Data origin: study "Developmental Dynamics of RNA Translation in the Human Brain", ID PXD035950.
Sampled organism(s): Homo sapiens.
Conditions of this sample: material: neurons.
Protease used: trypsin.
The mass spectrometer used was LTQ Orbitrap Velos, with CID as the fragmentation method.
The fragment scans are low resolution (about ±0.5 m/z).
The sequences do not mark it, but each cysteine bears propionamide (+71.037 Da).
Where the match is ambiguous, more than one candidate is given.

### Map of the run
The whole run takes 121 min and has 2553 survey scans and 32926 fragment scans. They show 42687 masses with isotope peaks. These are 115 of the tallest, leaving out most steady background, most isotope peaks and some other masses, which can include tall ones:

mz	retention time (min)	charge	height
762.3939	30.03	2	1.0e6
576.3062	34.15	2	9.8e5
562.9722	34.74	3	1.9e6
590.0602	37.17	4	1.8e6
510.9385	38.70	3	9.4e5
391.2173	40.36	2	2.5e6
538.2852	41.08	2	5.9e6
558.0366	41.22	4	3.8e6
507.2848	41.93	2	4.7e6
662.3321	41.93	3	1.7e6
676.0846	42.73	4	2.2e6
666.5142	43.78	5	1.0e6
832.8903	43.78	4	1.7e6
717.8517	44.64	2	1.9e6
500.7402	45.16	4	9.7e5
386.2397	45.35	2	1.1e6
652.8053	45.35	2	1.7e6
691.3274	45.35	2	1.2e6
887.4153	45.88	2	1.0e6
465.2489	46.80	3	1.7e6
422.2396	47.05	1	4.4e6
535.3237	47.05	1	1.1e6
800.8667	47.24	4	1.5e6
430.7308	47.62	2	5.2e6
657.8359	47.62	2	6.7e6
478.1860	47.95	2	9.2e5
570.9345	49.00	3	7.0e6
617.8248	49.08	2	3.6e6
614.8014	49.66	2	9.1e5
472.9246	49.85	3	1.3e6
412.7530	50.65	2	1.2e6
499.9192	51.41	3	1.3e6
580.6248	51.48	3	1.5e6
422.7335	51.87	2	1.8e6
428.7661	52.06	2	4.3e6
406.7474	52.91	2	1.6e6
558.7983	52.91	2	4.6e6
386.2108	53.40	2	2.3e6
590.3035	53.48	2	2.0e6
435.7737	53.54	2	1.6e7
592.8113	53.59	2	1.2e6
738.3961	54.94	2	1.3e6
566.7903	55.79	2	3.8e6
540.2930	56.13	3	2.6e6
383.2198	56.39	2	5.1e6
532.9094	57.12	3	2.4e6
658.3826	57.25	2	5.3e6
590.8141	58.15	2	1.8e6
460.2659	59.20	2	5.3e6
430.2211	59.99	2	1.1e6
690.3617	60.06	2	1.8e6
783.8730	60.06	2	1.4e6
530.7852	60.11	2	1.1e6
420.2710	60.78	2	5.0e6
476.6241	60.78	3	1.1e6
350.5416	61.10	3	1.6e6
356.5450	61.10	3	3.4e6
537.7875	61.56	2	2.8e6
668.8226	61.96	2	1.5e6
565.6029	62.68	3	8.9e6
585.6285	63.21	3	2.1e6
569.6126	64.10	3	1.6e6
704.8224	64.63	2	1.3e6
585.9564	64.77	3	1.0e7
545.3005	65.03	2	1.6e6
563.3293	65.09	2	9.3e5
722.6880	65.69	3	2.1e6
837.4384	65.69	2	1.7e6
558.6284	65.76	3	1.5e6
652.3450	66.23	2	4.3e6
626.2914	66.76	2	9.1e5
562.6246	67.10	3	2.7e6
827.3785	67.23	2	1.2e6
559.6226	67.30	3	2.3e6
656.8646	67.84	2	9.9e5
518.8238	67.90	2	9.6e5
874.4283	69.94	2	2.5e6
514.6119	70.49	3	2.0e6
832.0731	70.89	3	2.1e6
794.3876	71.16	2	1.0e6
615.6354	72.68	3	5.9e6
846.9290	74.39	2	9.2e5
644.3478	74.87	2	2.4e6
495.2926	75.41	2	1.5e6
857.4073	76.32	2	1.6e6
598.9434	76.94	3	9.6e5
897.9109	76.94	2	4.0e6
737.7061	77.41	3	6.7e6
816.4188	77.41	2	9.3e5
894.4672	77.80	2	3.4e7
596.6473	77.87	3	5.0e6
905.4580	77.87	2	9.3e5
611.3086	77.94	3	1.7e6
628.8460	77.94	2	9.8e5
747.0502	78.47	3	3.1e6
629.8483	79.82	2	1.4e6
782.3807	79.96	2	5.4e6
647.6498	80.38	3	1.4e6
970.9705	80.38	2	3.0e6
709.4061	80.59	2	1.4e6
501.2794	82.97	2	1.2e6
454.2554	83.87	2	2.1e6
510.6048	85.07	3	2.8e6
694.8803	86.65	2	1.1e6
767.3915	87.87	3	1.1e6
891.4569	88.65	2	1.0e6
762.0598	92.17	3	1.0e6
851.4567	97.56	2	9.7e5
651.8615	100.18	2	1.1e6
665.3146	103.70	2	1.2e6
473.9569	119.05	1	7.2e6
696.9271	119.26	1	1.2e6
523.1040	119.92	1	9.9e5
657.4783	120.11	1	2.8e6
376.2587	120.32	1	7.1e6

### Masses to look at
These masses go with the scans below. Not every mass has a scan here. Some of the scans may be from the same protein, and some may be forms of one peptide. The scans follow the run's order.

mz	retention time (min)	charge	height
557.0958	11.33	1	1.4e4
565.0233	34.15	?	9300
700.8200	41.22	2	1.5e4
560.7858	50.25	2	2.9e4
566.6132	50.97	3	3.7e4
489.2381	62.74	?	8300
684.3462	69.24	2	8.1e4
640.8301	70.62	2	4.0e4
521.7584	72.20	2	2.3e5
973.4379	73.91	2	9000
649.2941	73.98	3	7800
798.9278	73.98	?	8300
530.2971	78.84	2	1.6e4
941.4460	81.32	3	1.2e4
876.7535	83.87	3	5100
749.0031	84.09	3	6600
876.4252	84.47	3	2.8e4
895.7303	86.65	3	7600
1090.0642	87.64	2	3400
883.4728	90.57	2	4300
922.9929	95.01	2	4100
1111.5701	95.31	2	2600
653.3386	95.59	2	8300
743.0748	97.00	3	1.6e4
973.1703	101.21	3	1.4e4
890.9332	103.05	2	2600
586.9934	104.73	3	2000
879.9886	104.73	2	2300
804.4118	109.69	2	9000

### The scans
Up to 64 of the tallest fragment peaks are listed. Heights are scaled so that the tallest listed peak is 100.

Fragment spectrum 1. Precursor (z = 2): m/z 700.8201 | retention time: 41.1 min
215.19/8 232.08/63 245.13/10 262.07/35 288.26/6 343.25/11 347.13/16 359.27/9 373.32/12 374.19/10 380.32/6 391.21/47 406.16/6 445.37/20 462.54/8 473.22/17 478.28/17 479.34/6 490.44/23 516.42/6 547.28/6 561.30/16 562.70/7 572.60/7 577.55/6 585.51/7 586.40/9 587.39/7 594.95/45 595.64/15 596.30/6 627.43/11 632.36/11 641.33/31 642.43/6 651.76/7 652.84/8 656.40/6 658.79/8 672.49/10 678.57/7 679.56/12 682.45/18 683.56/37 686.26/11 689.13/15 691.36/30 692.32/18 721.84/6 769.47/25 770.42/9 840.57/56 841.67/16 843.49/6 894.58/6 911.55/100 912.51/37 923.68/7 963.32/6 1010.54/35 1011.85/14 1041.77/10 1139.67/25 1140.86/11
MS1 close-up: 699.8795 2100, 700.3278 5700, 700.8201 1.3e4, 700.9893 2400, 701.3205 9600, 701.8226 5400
Fragment matches: y4 (478.28); y5 (641.33); y6 (769.47); y7 (840.57); y8 (911.55); y9 (1010.54); y11++ (627.43); b4 (490.44); b5 (561.30); b6 (632.36); b8 (923.68); y8-NH3 (894.58); b4-NH3 (473.22); b2-NH3 or y2-NH3 (245.13); y2 or b2 (262.07); b3-H2O or y3-H2O (373.32); y3 or b3 (391.21); y10 or b10 (1139.67); y4 isotope (479.34); y5 isotope (642.43); y6 isotope (770.42); y7 isotope (841.67); y8 isotope (912.51)
Best hit: FNEVAAQYSEDK
How sure: confident

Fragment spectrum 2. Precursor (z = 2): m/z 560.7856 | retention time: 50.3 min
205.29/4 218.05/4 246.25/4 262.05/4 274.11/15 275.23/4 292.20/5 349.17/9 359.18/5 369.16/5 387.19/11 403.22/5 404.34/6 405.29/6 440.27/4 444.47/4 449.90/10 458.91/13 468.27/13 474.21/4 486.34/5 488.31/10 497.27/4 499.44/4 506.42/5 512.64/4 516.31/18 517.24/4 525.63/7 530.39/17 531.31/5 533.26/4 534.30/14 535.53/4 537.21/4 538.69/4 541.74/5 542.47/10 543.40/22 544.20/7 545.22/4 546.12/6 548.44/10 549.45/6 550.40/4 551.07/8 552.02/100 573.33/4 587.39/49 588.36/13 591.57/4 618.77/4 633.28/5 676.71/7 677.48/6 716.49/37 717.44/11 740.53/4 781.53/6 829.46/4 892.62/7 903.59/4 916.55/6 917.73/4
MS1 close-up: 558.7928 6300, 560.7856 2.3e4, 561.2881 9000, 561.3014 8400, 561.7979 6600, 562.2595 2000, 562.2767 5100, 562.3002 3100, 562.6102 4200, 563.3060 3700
Fragment matches: y5 (530.39); y6 (587.39); y7 (716.49); y8 (829.46); y9 (916.55); y9++ (458.91); b2 (205.29); b3 (292.20); b5 (534.30); b9 (903.59); y9-H2O++ (449.90); b3-H2O (274.11); b4-H2O (387.19); b5-H2O (516.31); b6-H2O (573.33); parent-H2O++ (552.02); b5-H2O isotope (517.24); y5 isotope (531.31); y6 isotope (588.36); y7 isotope (717.44)
Best hit: GFSIEGPSQAK
How sure: confident

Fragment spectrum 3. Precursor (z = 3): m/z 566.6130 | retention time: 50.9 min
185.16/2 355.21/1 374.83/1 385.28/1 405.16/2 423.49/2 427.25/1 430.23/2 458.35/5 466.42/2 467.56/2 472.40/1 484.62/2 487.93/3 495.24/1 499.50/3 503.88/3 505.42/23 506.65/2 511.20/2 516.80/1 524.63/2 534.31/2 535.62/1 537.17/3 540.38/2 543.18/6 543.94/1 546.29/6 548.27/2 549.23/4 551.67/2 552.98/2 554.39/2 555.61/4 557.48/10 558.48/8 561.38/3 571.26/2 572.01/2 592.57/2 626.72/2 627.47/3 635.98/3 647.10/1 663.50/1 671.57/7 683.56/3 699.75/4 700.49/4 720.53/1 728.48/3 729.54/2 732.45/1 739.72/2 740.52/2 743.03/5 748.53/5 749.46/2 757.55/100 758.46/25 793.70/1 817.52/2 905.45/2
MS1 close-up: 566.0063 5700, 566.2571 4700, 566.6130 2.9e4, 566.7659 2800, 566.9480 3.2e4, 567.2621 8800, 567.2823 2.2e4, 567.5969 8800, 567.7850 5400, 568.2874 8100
Fragment matches: y11++ (635.98); y12++ (671.57); y13++ (699.75); y14++ (757.55); y14+++ (505.42); b2 (185.16); b6 (557.48); b13++ (683.56)
Best hit: ALN[+0.9840]GAEPNYHSLPSAR
How sure: fairly confident

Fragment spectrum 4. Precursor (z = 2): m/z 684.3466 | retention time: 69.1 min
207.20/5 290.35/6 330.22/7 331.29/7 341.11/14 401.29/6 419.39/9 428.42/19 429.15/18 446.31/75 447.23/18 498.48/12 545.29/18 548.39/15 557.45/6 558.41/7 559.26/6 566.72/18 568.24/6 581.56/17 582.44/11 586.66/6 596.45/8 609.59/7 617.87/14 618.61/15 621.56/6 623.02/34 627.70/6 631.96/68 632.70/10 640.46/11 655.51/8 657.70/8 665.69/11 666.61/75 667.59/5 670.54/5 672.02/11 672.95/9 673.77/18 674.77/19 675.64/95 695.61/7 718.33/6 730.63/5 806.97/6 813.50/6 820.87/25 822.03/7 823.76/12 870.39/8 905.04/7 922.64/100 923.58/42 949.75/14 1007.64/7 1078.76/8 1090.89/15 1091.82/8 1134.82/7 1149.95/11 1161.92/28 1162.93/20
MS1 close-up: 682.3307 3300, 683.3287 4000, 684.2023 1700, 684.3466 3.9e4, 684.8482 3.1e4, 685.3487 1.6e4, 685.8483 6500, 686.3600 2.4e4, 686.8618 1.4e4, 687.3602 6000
Fragment matches: y2 (207.20); y5 (446.31); y7 (673.77); y8 (820.87); y9 (949.75); y10 (1078.76); y11 (1149.95); b3 (290.35); b4 (419.39); b5 (548.39); b6 (695.61); b7 (823.76); b8 (922.64); b10 (1090.89); b11 (1161.92); b11++ (581.56); b12++ (631.96); y4-H2O (331.29); y5-H2O (428.42); y7-H2O (655.51); y11-H2O++ (566.72); b4-H2O (401.29); parent-H2O++ (675.64); y5 isotope (447.23); y8 isotope (822.03); b8 isotope (923.58); b10 isotope (1091.82); b11 isotope (1162.93)
Best hit: FAAEEFKVPAATS
How sure: confident

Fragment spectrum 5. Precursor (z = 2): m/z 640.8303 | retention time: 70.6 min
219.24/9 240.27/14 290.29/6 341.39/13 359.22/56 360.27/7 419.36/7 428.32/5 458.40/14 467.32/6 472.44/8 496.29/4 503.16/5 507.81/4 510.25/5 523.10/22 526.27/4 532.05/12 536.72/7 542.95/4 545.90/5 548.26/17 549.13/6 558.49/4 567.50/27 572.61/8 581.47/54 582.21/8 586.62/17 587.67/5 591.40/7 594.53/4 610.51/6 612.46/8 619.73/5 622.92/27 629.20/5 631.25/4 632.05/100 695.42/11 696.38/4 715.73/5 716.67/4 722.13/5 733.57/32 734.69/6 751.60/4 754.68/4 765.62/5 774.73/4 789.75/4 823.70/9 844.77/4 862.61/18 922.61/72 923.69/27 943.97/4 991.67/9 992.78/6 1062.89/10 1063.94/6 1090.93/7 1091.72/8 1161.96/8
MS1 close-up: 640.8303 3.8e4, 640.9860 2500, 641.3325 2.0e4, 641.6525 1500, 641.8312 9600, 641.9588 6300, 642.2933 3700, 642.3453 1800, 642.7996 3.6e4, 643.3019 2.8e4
Compared with scan 4, the neutral mass is about 87.03 Da lighter. The peaks in common include scan 4's b3, b4, b5, b6, b7, b8 and b11++. Moved by the same mass: that scan's y5 to 359.22 (y4 here), y7 to 586.62 (y6 here), y8 to 733.57 (y7 here), y9 to 862.61 (y8 here), y10 to 991.67 (y9 here).
Fragment matches: y4 (359.22); y5 (458.40); y6 (586.62); y7 (733.57); y8 (862.61); y9 (991.67); y10++ (532.05); y11++ (567.50); b2 (219.24); b3 (290.29); b4 (419.36); b5 (548.26); b6 (695.42); b7 (823.70); b8 (922.61); b11++ (581.47); y4-H2O (341.39); y10-H2O++ (523.10); parent-H2O++ (632.05); y4 isotope (360.27); b5 isotope (549.13); y6 isotope (587.67); b6 isotope (696.38); y7 isotope (734.69); b8 isotope (923.69); y9 isotope (992.78)
Best hit: FAAEEFKVPAAT
How sure: confident

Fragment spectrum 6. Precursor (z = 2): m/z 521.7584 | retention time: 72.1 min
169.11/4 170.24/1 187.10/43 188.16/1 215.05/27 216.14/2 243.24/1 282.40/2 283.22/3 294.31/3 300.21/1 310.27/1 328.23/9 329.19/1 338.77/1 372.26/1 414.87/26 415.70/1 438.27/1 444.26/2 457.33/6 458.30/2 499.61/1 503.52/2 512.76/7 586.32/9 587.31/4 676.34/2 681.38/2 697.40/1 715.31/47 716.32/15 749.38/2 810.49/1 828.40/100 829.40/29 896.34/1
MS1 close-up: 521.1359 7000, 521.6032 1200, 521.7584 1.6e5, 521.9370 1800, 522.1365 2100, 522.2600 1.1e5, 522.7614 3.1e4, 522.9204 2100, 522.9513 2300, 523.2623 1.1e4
Fragment matches: y2 (294.31); y5 (715.31); y6 (828.40); y6++ (414.87); b2 (215.05); b3 (328.23); b6 (749.38); a2 (187.10); y4 or b5 (586.32); parent-H2O++ (512.76); y5 isotope (716.32); y6 isotope (829.40)
Best hit: DVIEEYFK
How sure: confident

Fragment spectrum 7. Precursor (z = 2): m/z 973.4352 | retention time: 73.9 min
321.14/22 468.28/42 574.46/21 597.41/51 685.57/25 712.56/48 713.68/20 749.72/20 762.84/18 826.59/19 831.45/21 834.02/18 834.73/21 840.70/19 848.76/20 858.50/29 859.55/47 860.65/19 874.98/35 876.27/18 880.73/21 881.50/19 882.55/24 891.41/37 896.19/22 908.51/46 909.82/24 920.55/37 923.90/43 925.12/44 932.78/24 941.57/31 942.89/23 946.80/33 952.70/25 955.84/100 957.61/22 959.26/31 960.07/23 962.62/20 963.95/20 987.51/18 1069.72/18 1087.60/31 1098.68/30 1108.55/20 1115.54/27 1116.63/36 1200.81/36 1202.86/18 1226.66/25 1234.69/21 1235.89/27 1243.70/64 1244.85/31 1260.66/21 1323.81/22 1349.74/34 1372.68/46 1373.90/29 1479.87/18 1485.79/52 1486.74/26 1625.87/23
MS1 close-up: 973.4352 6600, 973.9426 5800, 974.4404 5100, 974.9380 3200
Fragment matches: y2 (321.14); y3 (468.28); y4 (597.41); y5 (712.56); y6 (859.55); y7 (987.51); y8 (1115.54); y9 (1243.70); y10 (1372.68); y11 (1485.79); y13++ (858.50); y14++ (923.90); b5 (574.46); b7 (831.45); b9 (1087.60); b10 (1234.69); b11 (1349.74); b13 (1625.87); y9-NH3 (1226.66); b6-H2O (685.57); b8-H2O (941.57); y5 isotope (713.68); y6 isotope (860.65); y9 isotope (1244.85); y11 isotope (1486.74)
Best hit: VMTELEQQQFDEFCK
How sure: confident

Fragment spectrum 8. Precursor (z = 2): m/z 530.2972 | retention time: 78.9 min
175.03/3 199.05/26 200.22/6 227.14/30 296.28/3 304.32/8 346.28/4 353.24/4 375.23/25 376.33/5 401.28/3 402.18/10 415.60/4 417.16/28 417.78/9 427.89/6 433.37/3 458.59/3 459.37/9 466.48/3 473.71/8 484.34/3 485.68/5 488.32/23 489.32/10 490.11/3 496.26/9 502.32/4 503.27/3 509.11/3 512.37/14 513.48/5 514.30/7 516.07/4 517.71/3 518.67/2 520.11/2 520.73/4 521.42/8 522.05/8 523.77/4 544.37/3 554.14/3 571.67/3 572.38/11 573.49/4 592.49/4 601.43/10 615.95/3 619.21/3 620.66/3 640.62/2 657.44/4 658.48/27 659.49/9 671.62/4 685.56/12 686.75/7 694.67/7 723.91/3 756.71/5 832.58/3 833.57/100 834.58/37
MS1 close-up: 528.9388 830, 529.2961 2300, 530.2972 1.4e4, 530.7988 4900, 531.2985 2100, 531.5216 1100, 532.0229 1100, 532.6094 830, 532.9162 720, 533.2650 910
Fragment matches: y2 (304.32); y3 (375.23); y4 (488.32); y5 (601.43); b4 (459.37); b5 (572.38); b6 (685.56); b2-H2O (227.14); a5 (544.37); a6 (657.44); y3 isotope (376.33); y4 isotope (489.32); b5 isotope (573.49); b6 isotope (686.75)
Best hit: LMVDLLAER
How sure: confident

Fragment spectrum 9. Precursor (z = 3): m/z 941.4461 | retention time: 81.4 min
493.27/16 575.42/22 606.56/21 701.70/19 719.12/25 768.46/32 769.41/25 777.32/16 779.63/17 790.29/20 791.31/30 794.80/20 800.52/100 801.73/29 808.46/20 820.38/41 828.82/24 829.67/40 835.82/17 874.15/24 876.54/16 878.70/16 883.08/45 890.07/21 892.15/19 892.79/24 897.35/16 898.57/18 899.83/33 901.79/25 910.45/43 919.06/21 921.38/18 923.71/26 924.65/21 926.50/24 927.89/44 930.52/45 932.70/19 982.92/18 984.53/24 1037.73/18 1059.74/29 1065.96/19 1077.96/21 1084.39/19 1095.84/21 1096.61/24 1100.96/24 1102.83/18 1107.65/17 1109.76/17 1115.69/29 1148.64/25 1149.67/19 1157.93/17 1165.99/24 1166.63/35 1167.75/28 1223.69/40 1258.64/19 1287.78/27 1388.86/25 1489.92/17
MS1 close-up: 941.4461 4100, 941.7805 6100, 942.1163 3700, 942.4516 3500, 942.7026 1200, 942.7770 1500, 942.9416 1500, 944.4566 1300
Fragment matches: y4 (493.27); y5 (606.56); y9 (1115.69); y11 (1287.78); y12 (1388.86); y14++ (800.52); y17++ (921.38); b9 (910.45); b12 (1166.63); b13 (1223.69); b16++ (768.46); b23++ (1165.99); b12-H2O (1148.64); b12 isotope (1167.75)
Best hit: HTGPGILSM[+15.9949]ANAGPNTN[+0.9840]GSQFFICTAK
How sure: tentative

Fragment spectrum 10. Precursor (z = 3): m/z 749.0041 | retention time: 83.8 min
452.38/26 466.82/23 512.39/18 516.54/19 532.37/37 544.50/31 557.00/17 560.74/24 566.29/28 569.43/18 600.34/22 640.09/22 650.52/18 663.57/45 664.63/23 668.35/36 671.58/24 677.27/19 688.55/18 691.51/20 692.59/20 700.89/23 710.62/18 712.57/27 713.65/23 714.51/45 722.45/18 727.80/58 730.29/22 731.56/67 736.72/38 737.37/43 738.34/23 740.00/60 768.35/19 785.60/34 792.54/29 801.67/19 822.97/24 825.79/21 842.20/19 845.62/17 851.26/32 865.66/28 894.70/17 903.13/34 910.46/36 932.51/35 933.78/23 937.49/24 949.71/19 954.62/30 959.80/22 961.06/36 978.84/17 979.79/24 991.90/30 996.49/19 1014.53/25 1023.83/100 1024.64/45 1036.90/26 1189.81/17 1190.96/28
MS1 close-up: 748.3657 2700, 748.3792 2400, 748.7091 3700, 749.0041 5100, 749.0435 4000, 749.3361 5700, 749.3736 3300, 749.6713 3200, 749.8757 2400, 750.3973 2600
Fragment matches: y3 (452.38); y5 (714.51); y6 (785.60); y7 (932.51); y7++ (466.82); y8++ (532.37); y15++ (903.13); y16++ (959.80); y17++ (1023.83); b5 (512.39); b7 (712.57); b9 (954.62)
Best hit: AQQLAAELEVEMM[+15.9949]ADM[+15.9949]YNR
How sure: fairly confident

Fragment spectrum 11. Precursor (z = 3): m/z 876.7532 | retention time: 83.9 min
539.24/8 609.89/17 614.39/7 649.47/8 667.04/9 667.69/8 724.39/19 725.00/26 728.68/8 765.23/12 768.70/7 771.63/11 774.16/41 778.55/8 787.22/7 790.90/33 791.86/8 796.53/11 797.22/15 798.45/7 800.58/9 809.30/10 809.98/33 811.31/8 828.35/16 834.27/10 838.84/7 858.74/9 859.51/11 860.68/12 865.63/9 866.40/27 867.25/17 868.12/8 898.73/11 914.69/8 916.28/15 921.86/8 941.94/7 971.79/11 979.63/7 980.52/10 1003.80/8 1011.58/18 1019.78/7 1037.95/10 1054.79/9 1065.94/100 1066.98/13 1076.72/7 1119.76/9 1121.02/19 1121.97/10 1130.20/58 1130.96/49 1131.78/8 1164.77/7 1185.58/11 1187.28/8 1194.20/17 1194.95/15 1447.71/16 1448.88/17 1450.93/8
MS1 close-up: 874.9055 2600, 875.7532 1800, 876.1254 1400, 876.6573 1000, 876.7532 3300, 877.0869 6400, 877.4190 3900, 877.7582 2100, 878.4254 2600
Fragment matches: y10++ (609.89); y12 (1447.71); y12++ (724.39); y13++ (774.16); y14++ (809.30); y15++ (866.40); y17++ (979.63); y19++ (1065.94); y20++ (1130.20); y21++ (1194.20); y21+++ (796.53); y22+++ (834.27); b10 (1011.58); b6-NH3 (539.24); b18-H2O++ (941.94); y12 isotope (1448.88)
Best hit: AGLQEGDQVLAVNDVDFQ[+0.9840]DIEHSK
How sure: tentative
Alternatives: AGLQEGDQVLAVN[+0.9840]DVDFQDIEHSK - doubtful
Localization is not certain.

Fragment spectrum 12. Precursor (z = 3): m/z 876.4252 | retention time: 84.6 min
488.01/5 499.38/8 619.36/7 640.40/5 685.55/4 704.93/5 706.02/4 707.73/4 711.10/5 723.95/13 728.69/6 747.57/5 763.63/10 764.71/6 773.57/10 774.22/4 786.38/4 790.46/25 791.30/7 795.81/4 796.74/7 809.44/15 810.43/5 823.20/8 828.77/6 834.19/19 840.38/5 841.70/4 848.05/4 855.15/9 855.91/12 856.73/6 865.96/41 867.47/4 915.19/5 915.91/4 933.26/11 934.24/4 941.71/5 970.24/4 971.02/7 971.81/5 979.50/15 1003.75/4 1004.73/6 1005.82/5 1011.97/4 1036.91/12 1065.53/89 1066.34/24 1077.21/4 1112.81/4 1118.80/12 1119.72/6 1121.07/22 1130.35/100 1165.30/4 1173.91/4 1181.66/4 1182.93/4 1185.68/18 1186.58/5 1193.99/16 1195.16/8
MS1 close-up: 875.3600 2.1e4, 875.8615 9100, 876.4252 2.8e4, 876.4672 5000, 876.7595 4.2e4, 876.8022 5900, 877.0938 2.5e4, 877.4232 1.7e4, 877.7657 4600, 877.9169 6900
Fragment matches: y12++ (723.95); y13++ (773.57); y16++ (915.19); y18++ (1036.91); y21++ (1193.99); b5 (499.38); b12 (1181.66)
Best hit: AGLQEGDQVLAVNDVDFQDIEHSK
How sure: fairly confident

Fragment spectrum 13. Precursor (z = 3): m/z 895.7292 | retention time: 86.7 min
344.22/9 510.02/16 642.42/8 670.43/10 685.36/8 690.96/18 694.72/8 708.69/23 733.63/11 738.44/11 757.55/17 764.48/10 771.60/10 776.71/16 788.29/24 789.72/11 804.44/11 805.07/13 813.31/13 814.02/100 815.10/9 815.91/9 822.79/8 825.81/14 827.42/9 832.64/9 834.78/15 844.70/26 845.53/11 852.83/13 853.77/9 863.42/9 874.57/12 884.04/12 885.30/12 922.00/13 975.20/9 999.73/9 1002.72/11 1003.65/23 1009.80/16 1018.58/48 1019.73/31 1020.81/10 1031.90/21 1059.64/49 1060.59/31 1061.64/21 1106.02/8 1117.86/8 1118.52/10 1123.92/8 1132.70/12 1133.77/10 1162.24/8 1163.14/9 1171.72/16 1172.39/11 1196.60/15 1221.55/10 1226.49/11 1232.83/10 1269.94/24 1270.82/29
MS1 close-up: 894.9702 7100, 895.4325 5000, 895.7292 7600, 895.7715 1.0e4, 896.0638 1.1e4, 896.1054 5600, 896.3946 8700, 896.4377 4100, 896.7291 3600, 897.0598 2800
Fragment matches: y5 (670.43); y6 (757.55); y7 (844.70); y8 (1018.58); y8++ (510.02); b8 (874.57); b9 (1003.65); b10 (1132.70); b15++ (834.78); b21++ (1196.60); b13-H2O++ (694.72); b18-H2O++ (999.73); y7 isotope (845.53); y8 isotope (1019.73); b10 isotope (1133.77)
Best hit: KIGSMDELEEGESYVCSSDNFFK
How sure: fairly confident

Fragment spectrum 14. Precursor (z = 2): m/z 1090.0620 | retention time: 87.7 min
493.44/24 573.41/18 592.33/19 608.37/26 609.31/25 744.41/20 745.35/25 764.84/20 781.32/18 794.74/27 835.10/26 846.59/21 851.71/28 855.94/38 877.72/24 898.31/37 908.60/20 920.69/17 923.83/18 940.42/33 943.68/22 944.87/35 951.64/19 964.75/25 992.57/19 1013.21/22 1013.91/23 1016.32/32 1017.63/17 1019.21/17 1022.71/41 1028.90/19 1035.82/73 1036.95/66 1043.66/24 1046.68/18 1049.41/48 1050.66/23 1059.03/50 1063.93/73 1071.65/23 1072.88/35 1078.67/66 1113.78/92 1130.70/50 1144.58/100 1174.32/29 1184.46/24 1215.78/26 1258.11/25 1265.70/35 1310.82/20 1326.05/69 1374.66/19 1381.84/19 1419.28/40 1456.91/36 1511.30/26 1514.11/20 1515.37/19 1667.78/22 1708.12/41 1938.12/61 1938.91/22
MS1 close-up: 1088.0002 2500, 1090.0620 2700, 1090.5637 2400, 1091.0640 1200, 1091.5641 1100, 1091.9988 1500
Fragment matches: y6 (573.41); y11 (1144.58); y12 (1215.78); y18 (1938.12); b7 (851.71); b8 (964.75); b9 (1035.82); b15 (1708.12); y13-H2O (1310.82); b9-H2O (1017.63)
Best hit: LKPYVSYLAPESEETPLTAA
How sure: leaning

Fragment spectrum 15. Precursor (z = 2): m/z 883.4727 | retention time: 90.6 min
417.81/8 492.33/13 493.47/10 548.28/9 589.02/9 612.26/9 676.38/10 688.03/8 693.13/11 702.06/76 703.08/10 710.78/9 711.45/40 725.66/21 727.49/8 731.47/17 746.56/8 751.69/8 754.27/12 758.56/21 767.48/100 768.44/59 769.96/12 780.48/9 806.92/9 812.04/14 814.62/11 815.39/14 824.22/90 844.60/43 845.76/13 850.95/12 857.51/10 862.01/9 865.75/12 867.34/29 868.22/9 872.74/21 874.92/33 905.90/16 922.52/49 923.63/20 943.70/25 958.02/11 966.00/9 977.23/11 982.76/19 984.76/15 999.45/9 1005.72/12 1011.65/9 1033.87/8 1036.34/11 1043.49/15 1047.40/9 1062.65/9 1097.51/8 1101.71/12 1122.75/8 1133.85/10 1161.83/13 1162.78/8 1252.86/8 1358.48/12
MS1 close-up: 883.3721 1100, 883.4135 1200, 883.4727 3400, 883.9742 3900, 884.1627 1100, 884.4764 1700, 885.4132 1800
Compared with scan 4, this peptide measures about 398.25 Da heavier. The peaks in common include scan 4's b5, b8 and b11. Shifted by that mass: that scan's y5 to 844.60 (y9 here).
Fragment matches: y7 (676.38); y9 (844.60); y10 (943.70); b5 (548.28); b8 (922.52); b11 (1161.83); b15++ (767.48); b16++ (824.22); parent-H2O++ (874.92); y9 isotope (845.76); b8 isotope (923.63); b11 isotope (1162.78)
Best hit: FAAEEFKVPAATSAIIT
How sure: confident

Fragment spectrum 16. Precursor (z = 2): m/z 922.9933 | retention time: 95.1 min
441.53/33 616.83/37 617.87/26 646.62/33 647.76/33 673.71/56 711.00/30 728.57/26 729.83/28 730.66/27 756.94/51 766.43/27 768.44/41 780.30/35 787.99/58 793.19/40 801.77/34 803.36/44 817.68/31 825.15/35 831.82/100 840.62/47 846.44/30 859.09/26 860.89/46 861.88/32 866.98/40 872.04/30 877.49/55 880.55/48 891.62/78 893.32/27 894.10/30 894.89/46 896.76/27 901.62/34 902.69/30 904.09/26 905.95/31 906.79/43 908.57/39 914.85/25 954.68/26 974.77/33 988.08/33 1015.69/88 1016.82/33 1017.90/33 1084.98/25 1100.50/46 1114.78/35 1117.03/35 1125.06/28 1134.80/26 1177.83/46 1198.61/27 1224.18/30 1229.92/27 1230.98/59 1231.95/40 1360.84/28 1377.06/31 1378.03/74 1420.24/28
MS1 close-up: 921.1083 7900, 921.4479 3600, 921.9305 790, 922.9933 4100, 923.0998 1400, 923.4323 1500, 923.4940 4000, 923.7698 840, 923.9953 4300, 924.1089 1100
Fragment matches: y8 (901.62); y9 (1015.69); y10 (1114.78); y12 (1377.06); y6 or y13-H2O++ (729.83); y11 or b13 (1229.92); y9 isotope (1016.82)
Best hit: IAAGGVM[+15.9949]DVNTALQEVLK
How sure: tentative

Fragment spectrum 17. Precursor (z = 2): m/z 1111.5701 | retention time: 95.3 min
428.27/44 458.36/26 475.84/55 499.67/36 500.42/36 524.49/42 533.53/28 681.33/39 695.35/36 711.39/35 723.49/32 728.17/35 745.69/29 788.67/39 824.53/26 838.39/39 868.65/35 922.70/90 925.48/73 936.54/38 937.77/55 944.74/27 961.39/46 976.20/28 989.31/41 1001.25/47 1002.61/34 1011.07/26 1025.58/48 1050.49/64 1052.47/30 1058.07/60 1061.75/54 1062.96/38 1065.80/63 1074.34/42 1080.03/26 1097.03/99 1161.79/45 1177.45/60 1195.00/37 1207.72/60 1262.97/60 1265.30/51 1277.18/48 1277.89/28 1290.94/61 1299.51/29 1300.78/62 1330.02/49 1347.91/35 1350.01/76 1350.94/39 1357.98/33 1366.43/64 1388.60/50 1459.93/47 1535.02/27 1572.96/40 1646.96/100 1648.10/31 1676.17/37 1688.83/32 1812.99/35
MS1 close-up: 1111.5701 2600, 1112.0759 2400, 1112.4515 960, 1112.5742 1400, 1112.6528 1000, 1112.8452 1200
Against scan 15, this peptide measures about 456.19 Da heavier. Recurring here: scan 15's b8 and b11. Shifted by that mass: that scan's y9 to 1300.78 (y14 here).
Fragment matches: y11 (1061.75); y14 (1300.78); y17++ (838.39); b6 (695.35); b8 (922.70); b11 (1161.79); b12 (1262.97); b13 (1350.01); b16 (1646.96); y5-NH3 (458.36); y20++ or b9-NH3 (1002.61); b13 isotope (1350.94); b16 isotope (1648.10)
Best hit: FAAEEFKVPAATSAIITNDGIG
How sure: leaning

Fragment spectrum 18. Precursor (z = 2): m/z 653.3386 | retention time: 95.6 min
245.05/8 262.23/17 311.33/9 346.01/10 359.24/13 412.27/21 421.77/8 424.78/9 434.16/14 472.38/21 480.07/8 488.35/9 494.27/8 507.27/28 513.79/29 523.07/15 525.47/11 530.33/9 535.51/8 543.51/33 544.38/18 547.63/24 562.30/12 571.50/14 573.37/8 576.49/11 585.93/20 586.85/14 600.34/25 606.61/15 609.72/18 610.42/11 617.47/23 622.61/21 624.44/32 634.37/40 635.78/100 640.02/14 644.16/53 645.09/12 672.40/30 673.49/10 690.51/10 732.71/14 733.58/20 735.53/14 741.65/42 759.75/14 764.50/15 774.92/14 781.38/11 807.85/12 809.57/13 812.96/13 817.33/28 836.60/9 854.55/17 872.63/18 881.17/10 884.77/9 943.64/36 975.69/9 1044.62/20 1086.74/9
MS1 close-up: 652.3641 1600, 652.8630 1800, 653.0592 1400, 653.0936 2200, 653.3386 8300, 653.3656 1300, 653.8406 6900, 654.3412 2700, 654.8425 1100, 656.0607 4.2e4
Fragment matches: y2 (262.23); y4 (434.16); y6 (634.37); y7 (781.38); b3 (311.33); b4 (412.27); b5 (525.47); b6 (672.40); b8 (872.63); b9 (943.64); b10 (1044.62); y5-NH3 (530.33); b5-H2O (507.27); b8-H2O (854.55); parent-H2O++ (644.16); b6 isotope (673.49)
Best hit: NPVTIFSLATNE
How sure: confident

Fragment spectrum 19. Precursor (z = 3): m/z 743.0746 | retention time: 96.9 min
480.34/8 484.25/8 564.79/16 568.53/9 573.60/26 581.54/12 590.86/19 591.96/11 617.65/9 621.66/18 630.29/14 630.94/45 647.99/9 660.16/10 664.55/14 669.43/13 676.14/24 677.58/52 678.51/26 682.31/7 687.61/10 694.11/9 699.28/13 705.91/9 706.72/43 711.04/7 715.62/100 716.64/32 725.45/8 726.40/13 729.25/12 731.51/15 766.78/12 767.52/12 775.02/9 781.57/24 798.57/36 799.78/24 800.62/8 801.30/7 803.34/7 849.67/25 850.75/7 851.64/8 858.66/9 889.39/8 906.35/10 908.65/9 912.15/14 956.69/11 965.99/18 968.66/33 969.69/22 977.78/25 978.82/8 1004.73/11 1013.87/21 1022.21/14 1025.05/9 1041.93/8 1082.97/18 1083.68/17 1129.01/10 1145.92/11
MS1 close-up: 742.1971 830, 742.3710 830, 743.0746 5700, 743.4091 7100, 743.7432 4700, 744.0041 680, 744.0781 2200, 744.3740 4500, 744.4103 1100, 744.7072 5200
Fragment matches: y6 (677.58); y8 (849.67); y9 (977.78); y11++ (573.60); y14++ (715.62); y20++ (1022.21); b8 (798.57); b10 (968.66); y14-H2O++ (706.72); b8-NH3 (781.57); b15-H2O++ or y7-NH3 (731.51); y6 isotope (678.51); y8 isotope (850.75); b10 isotope (969.69); y9 isotope (978.82)
Best hit: AIITNDGIGINPAQTAGNVFLK
How sure: tentative

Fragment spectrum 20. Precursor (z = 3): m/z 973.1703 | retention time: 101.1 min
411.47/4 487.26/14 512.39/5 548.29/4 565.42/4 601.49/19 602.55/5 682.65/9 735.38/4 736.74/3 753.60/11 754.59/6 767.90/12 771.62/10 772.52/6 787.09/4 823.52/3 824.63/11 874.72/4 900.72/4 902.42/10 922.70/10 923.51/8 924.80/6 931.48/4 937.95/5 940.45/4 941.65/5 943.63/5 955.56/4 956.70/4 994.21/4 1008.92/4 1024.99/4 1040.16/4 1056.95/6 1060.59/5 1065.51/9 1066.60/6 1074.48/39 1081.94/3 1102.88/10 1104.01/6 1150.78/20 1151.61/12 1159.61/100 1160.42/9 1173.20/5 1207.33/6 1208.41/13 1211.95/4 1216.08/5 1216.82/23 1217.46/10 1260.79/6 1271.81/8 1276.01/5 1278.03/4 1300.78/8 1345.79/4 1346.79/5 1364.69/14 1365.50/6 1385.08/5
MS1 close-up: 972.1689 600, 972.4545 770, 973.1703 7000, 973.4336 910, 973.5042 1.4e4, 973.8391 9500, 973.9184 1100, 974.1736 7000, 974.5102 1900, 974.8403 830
Against scan 15, this peptide measures about 1151.56 Da heavier. Shared peaks include scan 15's b5, b8 and b15++.
Fragment matches: y5 (487.26); y6 (601.49); y8 (771.62); y10 (941.65); y13 (1271.81); b5 (548.29); b7 (823.52); b8 (922.70); b15++ (767.90); b17++ (874.72); b21++ (1074.48); b22++ (1102.88); b27++ (1364.69); y8-H2O (753.60); b21-H2O++ (1065.51); y6 isotope (602.55)
Best hit: FAAEEFKVPAATSAIITNDGIGINPAQTA
How sure: fairly confident

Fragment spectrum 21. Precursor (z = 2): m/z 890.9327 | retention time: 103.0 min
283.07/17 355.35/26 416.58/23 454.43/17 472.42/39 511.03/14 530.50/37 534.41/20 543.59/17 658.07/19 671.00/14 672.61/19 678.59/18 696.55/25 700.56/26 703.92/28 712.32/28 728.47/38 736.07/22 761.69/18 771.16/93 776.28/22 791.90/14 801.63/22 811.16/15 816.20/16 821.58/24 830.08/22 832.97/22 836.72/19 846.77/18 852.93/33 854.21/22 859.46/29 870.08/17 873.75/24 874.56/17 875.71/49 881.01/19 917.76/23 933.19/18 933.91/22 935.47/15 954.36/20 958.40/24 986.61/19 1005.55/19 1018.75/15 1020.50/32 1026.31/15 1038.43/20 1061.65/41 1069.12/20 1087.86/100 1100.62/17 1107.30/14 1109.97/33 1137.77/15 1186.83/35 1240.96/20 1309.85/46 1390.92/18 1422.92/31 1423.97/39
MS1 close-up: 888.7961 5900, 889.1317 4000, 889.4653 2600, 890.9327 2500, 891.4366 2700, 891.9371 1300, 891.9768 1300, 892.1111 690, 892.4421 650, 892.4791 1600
Fragment matches: no ion series assigned
Best hit: no peptide assigned

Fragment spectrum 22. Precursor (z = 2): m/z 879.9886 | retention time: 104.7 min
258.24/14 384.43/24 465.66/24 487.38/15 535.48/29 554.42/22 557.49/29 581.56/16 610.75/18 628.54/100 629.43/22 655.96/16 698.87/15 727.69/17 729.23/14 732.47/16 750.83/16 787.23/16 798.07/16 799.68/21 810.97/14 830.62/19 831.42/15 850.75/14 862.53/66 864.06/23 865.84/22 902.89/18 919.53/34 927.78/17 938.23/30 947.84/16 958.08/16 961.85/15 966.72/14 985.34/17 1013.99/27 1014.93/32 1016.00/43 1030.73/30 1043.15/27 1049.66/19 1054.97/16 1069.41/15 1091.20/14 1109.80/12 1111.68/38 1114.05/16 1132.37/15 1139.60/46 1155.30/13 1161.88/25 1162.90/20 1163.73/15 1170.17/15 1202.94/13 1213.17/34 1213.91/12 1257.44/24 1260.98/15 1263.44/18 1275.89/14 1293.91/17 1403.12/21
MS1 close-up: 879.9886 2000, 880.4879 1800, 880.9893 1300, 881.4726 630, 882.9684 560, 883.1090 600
Fragment matches: y5 (557.49); y6 (628.54); y7 (727.69); y9 (927.78); y10 (1014.93); y11 (1161.88); y13 (1403.12); b9 (961.85); b12 (1202.94); a3 or y2-H2O (258.24); b6-NH3 or y11++ (581.56); y6 isotope (629.43); y11 isotope (1162.90)
Best hit: LTAAQLFSEAVAPAIEK
How sure: fairly confident

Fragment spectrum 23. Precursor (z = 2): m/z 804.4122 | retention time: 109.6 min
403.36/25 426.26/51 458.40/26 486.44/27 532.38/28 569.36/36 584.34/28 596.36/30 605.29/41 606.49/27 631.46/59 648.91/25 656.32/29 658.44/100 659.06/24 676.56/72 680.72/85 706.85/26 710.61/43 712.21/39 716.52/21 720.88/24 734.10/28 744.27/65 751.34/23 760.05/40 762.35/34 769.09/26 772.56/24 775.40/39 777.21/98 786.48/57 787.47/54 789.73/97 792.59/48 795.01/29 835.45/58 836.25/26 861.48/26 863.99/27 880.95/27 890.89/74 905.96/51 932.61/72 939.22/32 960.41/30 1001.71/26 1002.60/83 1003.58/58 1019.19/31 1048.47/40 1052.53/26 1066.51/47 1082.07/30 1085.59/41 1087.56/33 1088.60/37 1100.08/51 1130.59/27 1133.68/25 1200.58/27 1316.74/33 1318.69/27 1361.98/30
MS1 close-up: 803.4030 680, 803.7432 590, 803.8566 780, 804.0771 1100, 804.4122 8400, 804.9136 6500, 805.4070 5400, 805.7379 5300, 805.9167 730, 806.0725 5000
Fragment matches: no ion series assigned
Best hit: no reliable match

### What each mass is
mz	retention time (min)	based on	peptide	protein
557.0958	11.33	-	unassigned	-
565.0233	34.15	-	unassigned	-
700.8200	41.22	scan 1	FNEVAAQYSEDK	PIN4
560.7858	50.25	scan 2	GFSIEGPSQAK	FLNC
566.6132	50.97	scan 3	ALN[+0.9840]GAEPNYHSLPSAR	LAMTOR1
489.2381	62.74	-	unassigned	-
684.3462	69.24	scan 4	FAAEEFKVPAATS	UFM1
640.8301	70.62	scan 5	FAAEEFKVPAAT	UFM1
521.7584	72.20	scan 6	DVIEEYFK	RPS12
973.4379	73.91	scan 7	VMTELEQQQFDEFCK	SVBP
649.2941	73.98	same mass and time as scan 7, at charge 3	VMTELEQQQFDEFCK	SVBP
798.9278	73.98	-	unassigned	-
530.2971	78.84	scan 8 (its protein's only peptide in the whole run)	LMVDLLAER	OR4P4 (rests on one peptide)
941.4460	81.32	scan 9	HTGPGILSM[+15.9949]ANAGPNTN[+0.9840]GSQFFICTAK (only a guess)	PPIA, if the peptide is right
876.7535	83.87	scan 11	AGLQEGDQVLAVNDVDFQ[+0.9840]DIEHSK (site uncertain)	PDZD11
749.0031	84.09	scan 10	AQQLAAELEVEMM[+15.9949]ADM[+15.9949]YNR	TIMM10
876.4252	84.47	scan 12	AGLQEGDQVLAVNDVDFQDIEHSK	PDZD11
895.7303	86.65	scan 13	KIGSMDELEEGESYVCSSDNFFK	DCX
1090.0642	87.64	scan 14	LKPYVSYLAPESEETPLTAA (uncertain)	MRPL41, if the peptide is right
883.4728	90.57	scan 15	FAAEEFKVPAATSAIIT	UFM1
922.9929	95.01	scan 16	IAAGGVM[+15.9949]DVNTALQEVLK (uncertain)	RPS12, if the peptide is right
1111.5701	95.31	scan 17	FAAEEFKVPAATSAIITNDGIG (uncertain)	UFM1, if the peptide is right
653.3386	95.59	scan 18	NPVTIFSLATNE	SSBP1
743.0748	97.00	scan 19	AIITNDGIGINPAQTAGNVFLK (uncertain)	UFM1, if the peptide is right
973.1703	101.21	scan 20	FAAEEFKVPAATSAIITNDGIGINPAQTA	UFM1
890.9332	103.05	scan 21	unassigned	-
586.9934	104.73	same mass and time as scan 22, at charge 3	LTAAQLFSEAVAPAIEK	MRPL41
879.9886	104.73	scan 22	LTAAQLFSEAVAPAIEK	MRPL41
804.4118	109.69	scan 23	unassigned	-

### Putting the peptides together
- Scans 4, 5, 15 and 20: 4 peptides of Ubiquitin-fold modifier 1 (UFM1, P61960). These scans cover residues 35-63 of its 85 residues. Scans 17 and 19 may belong here too.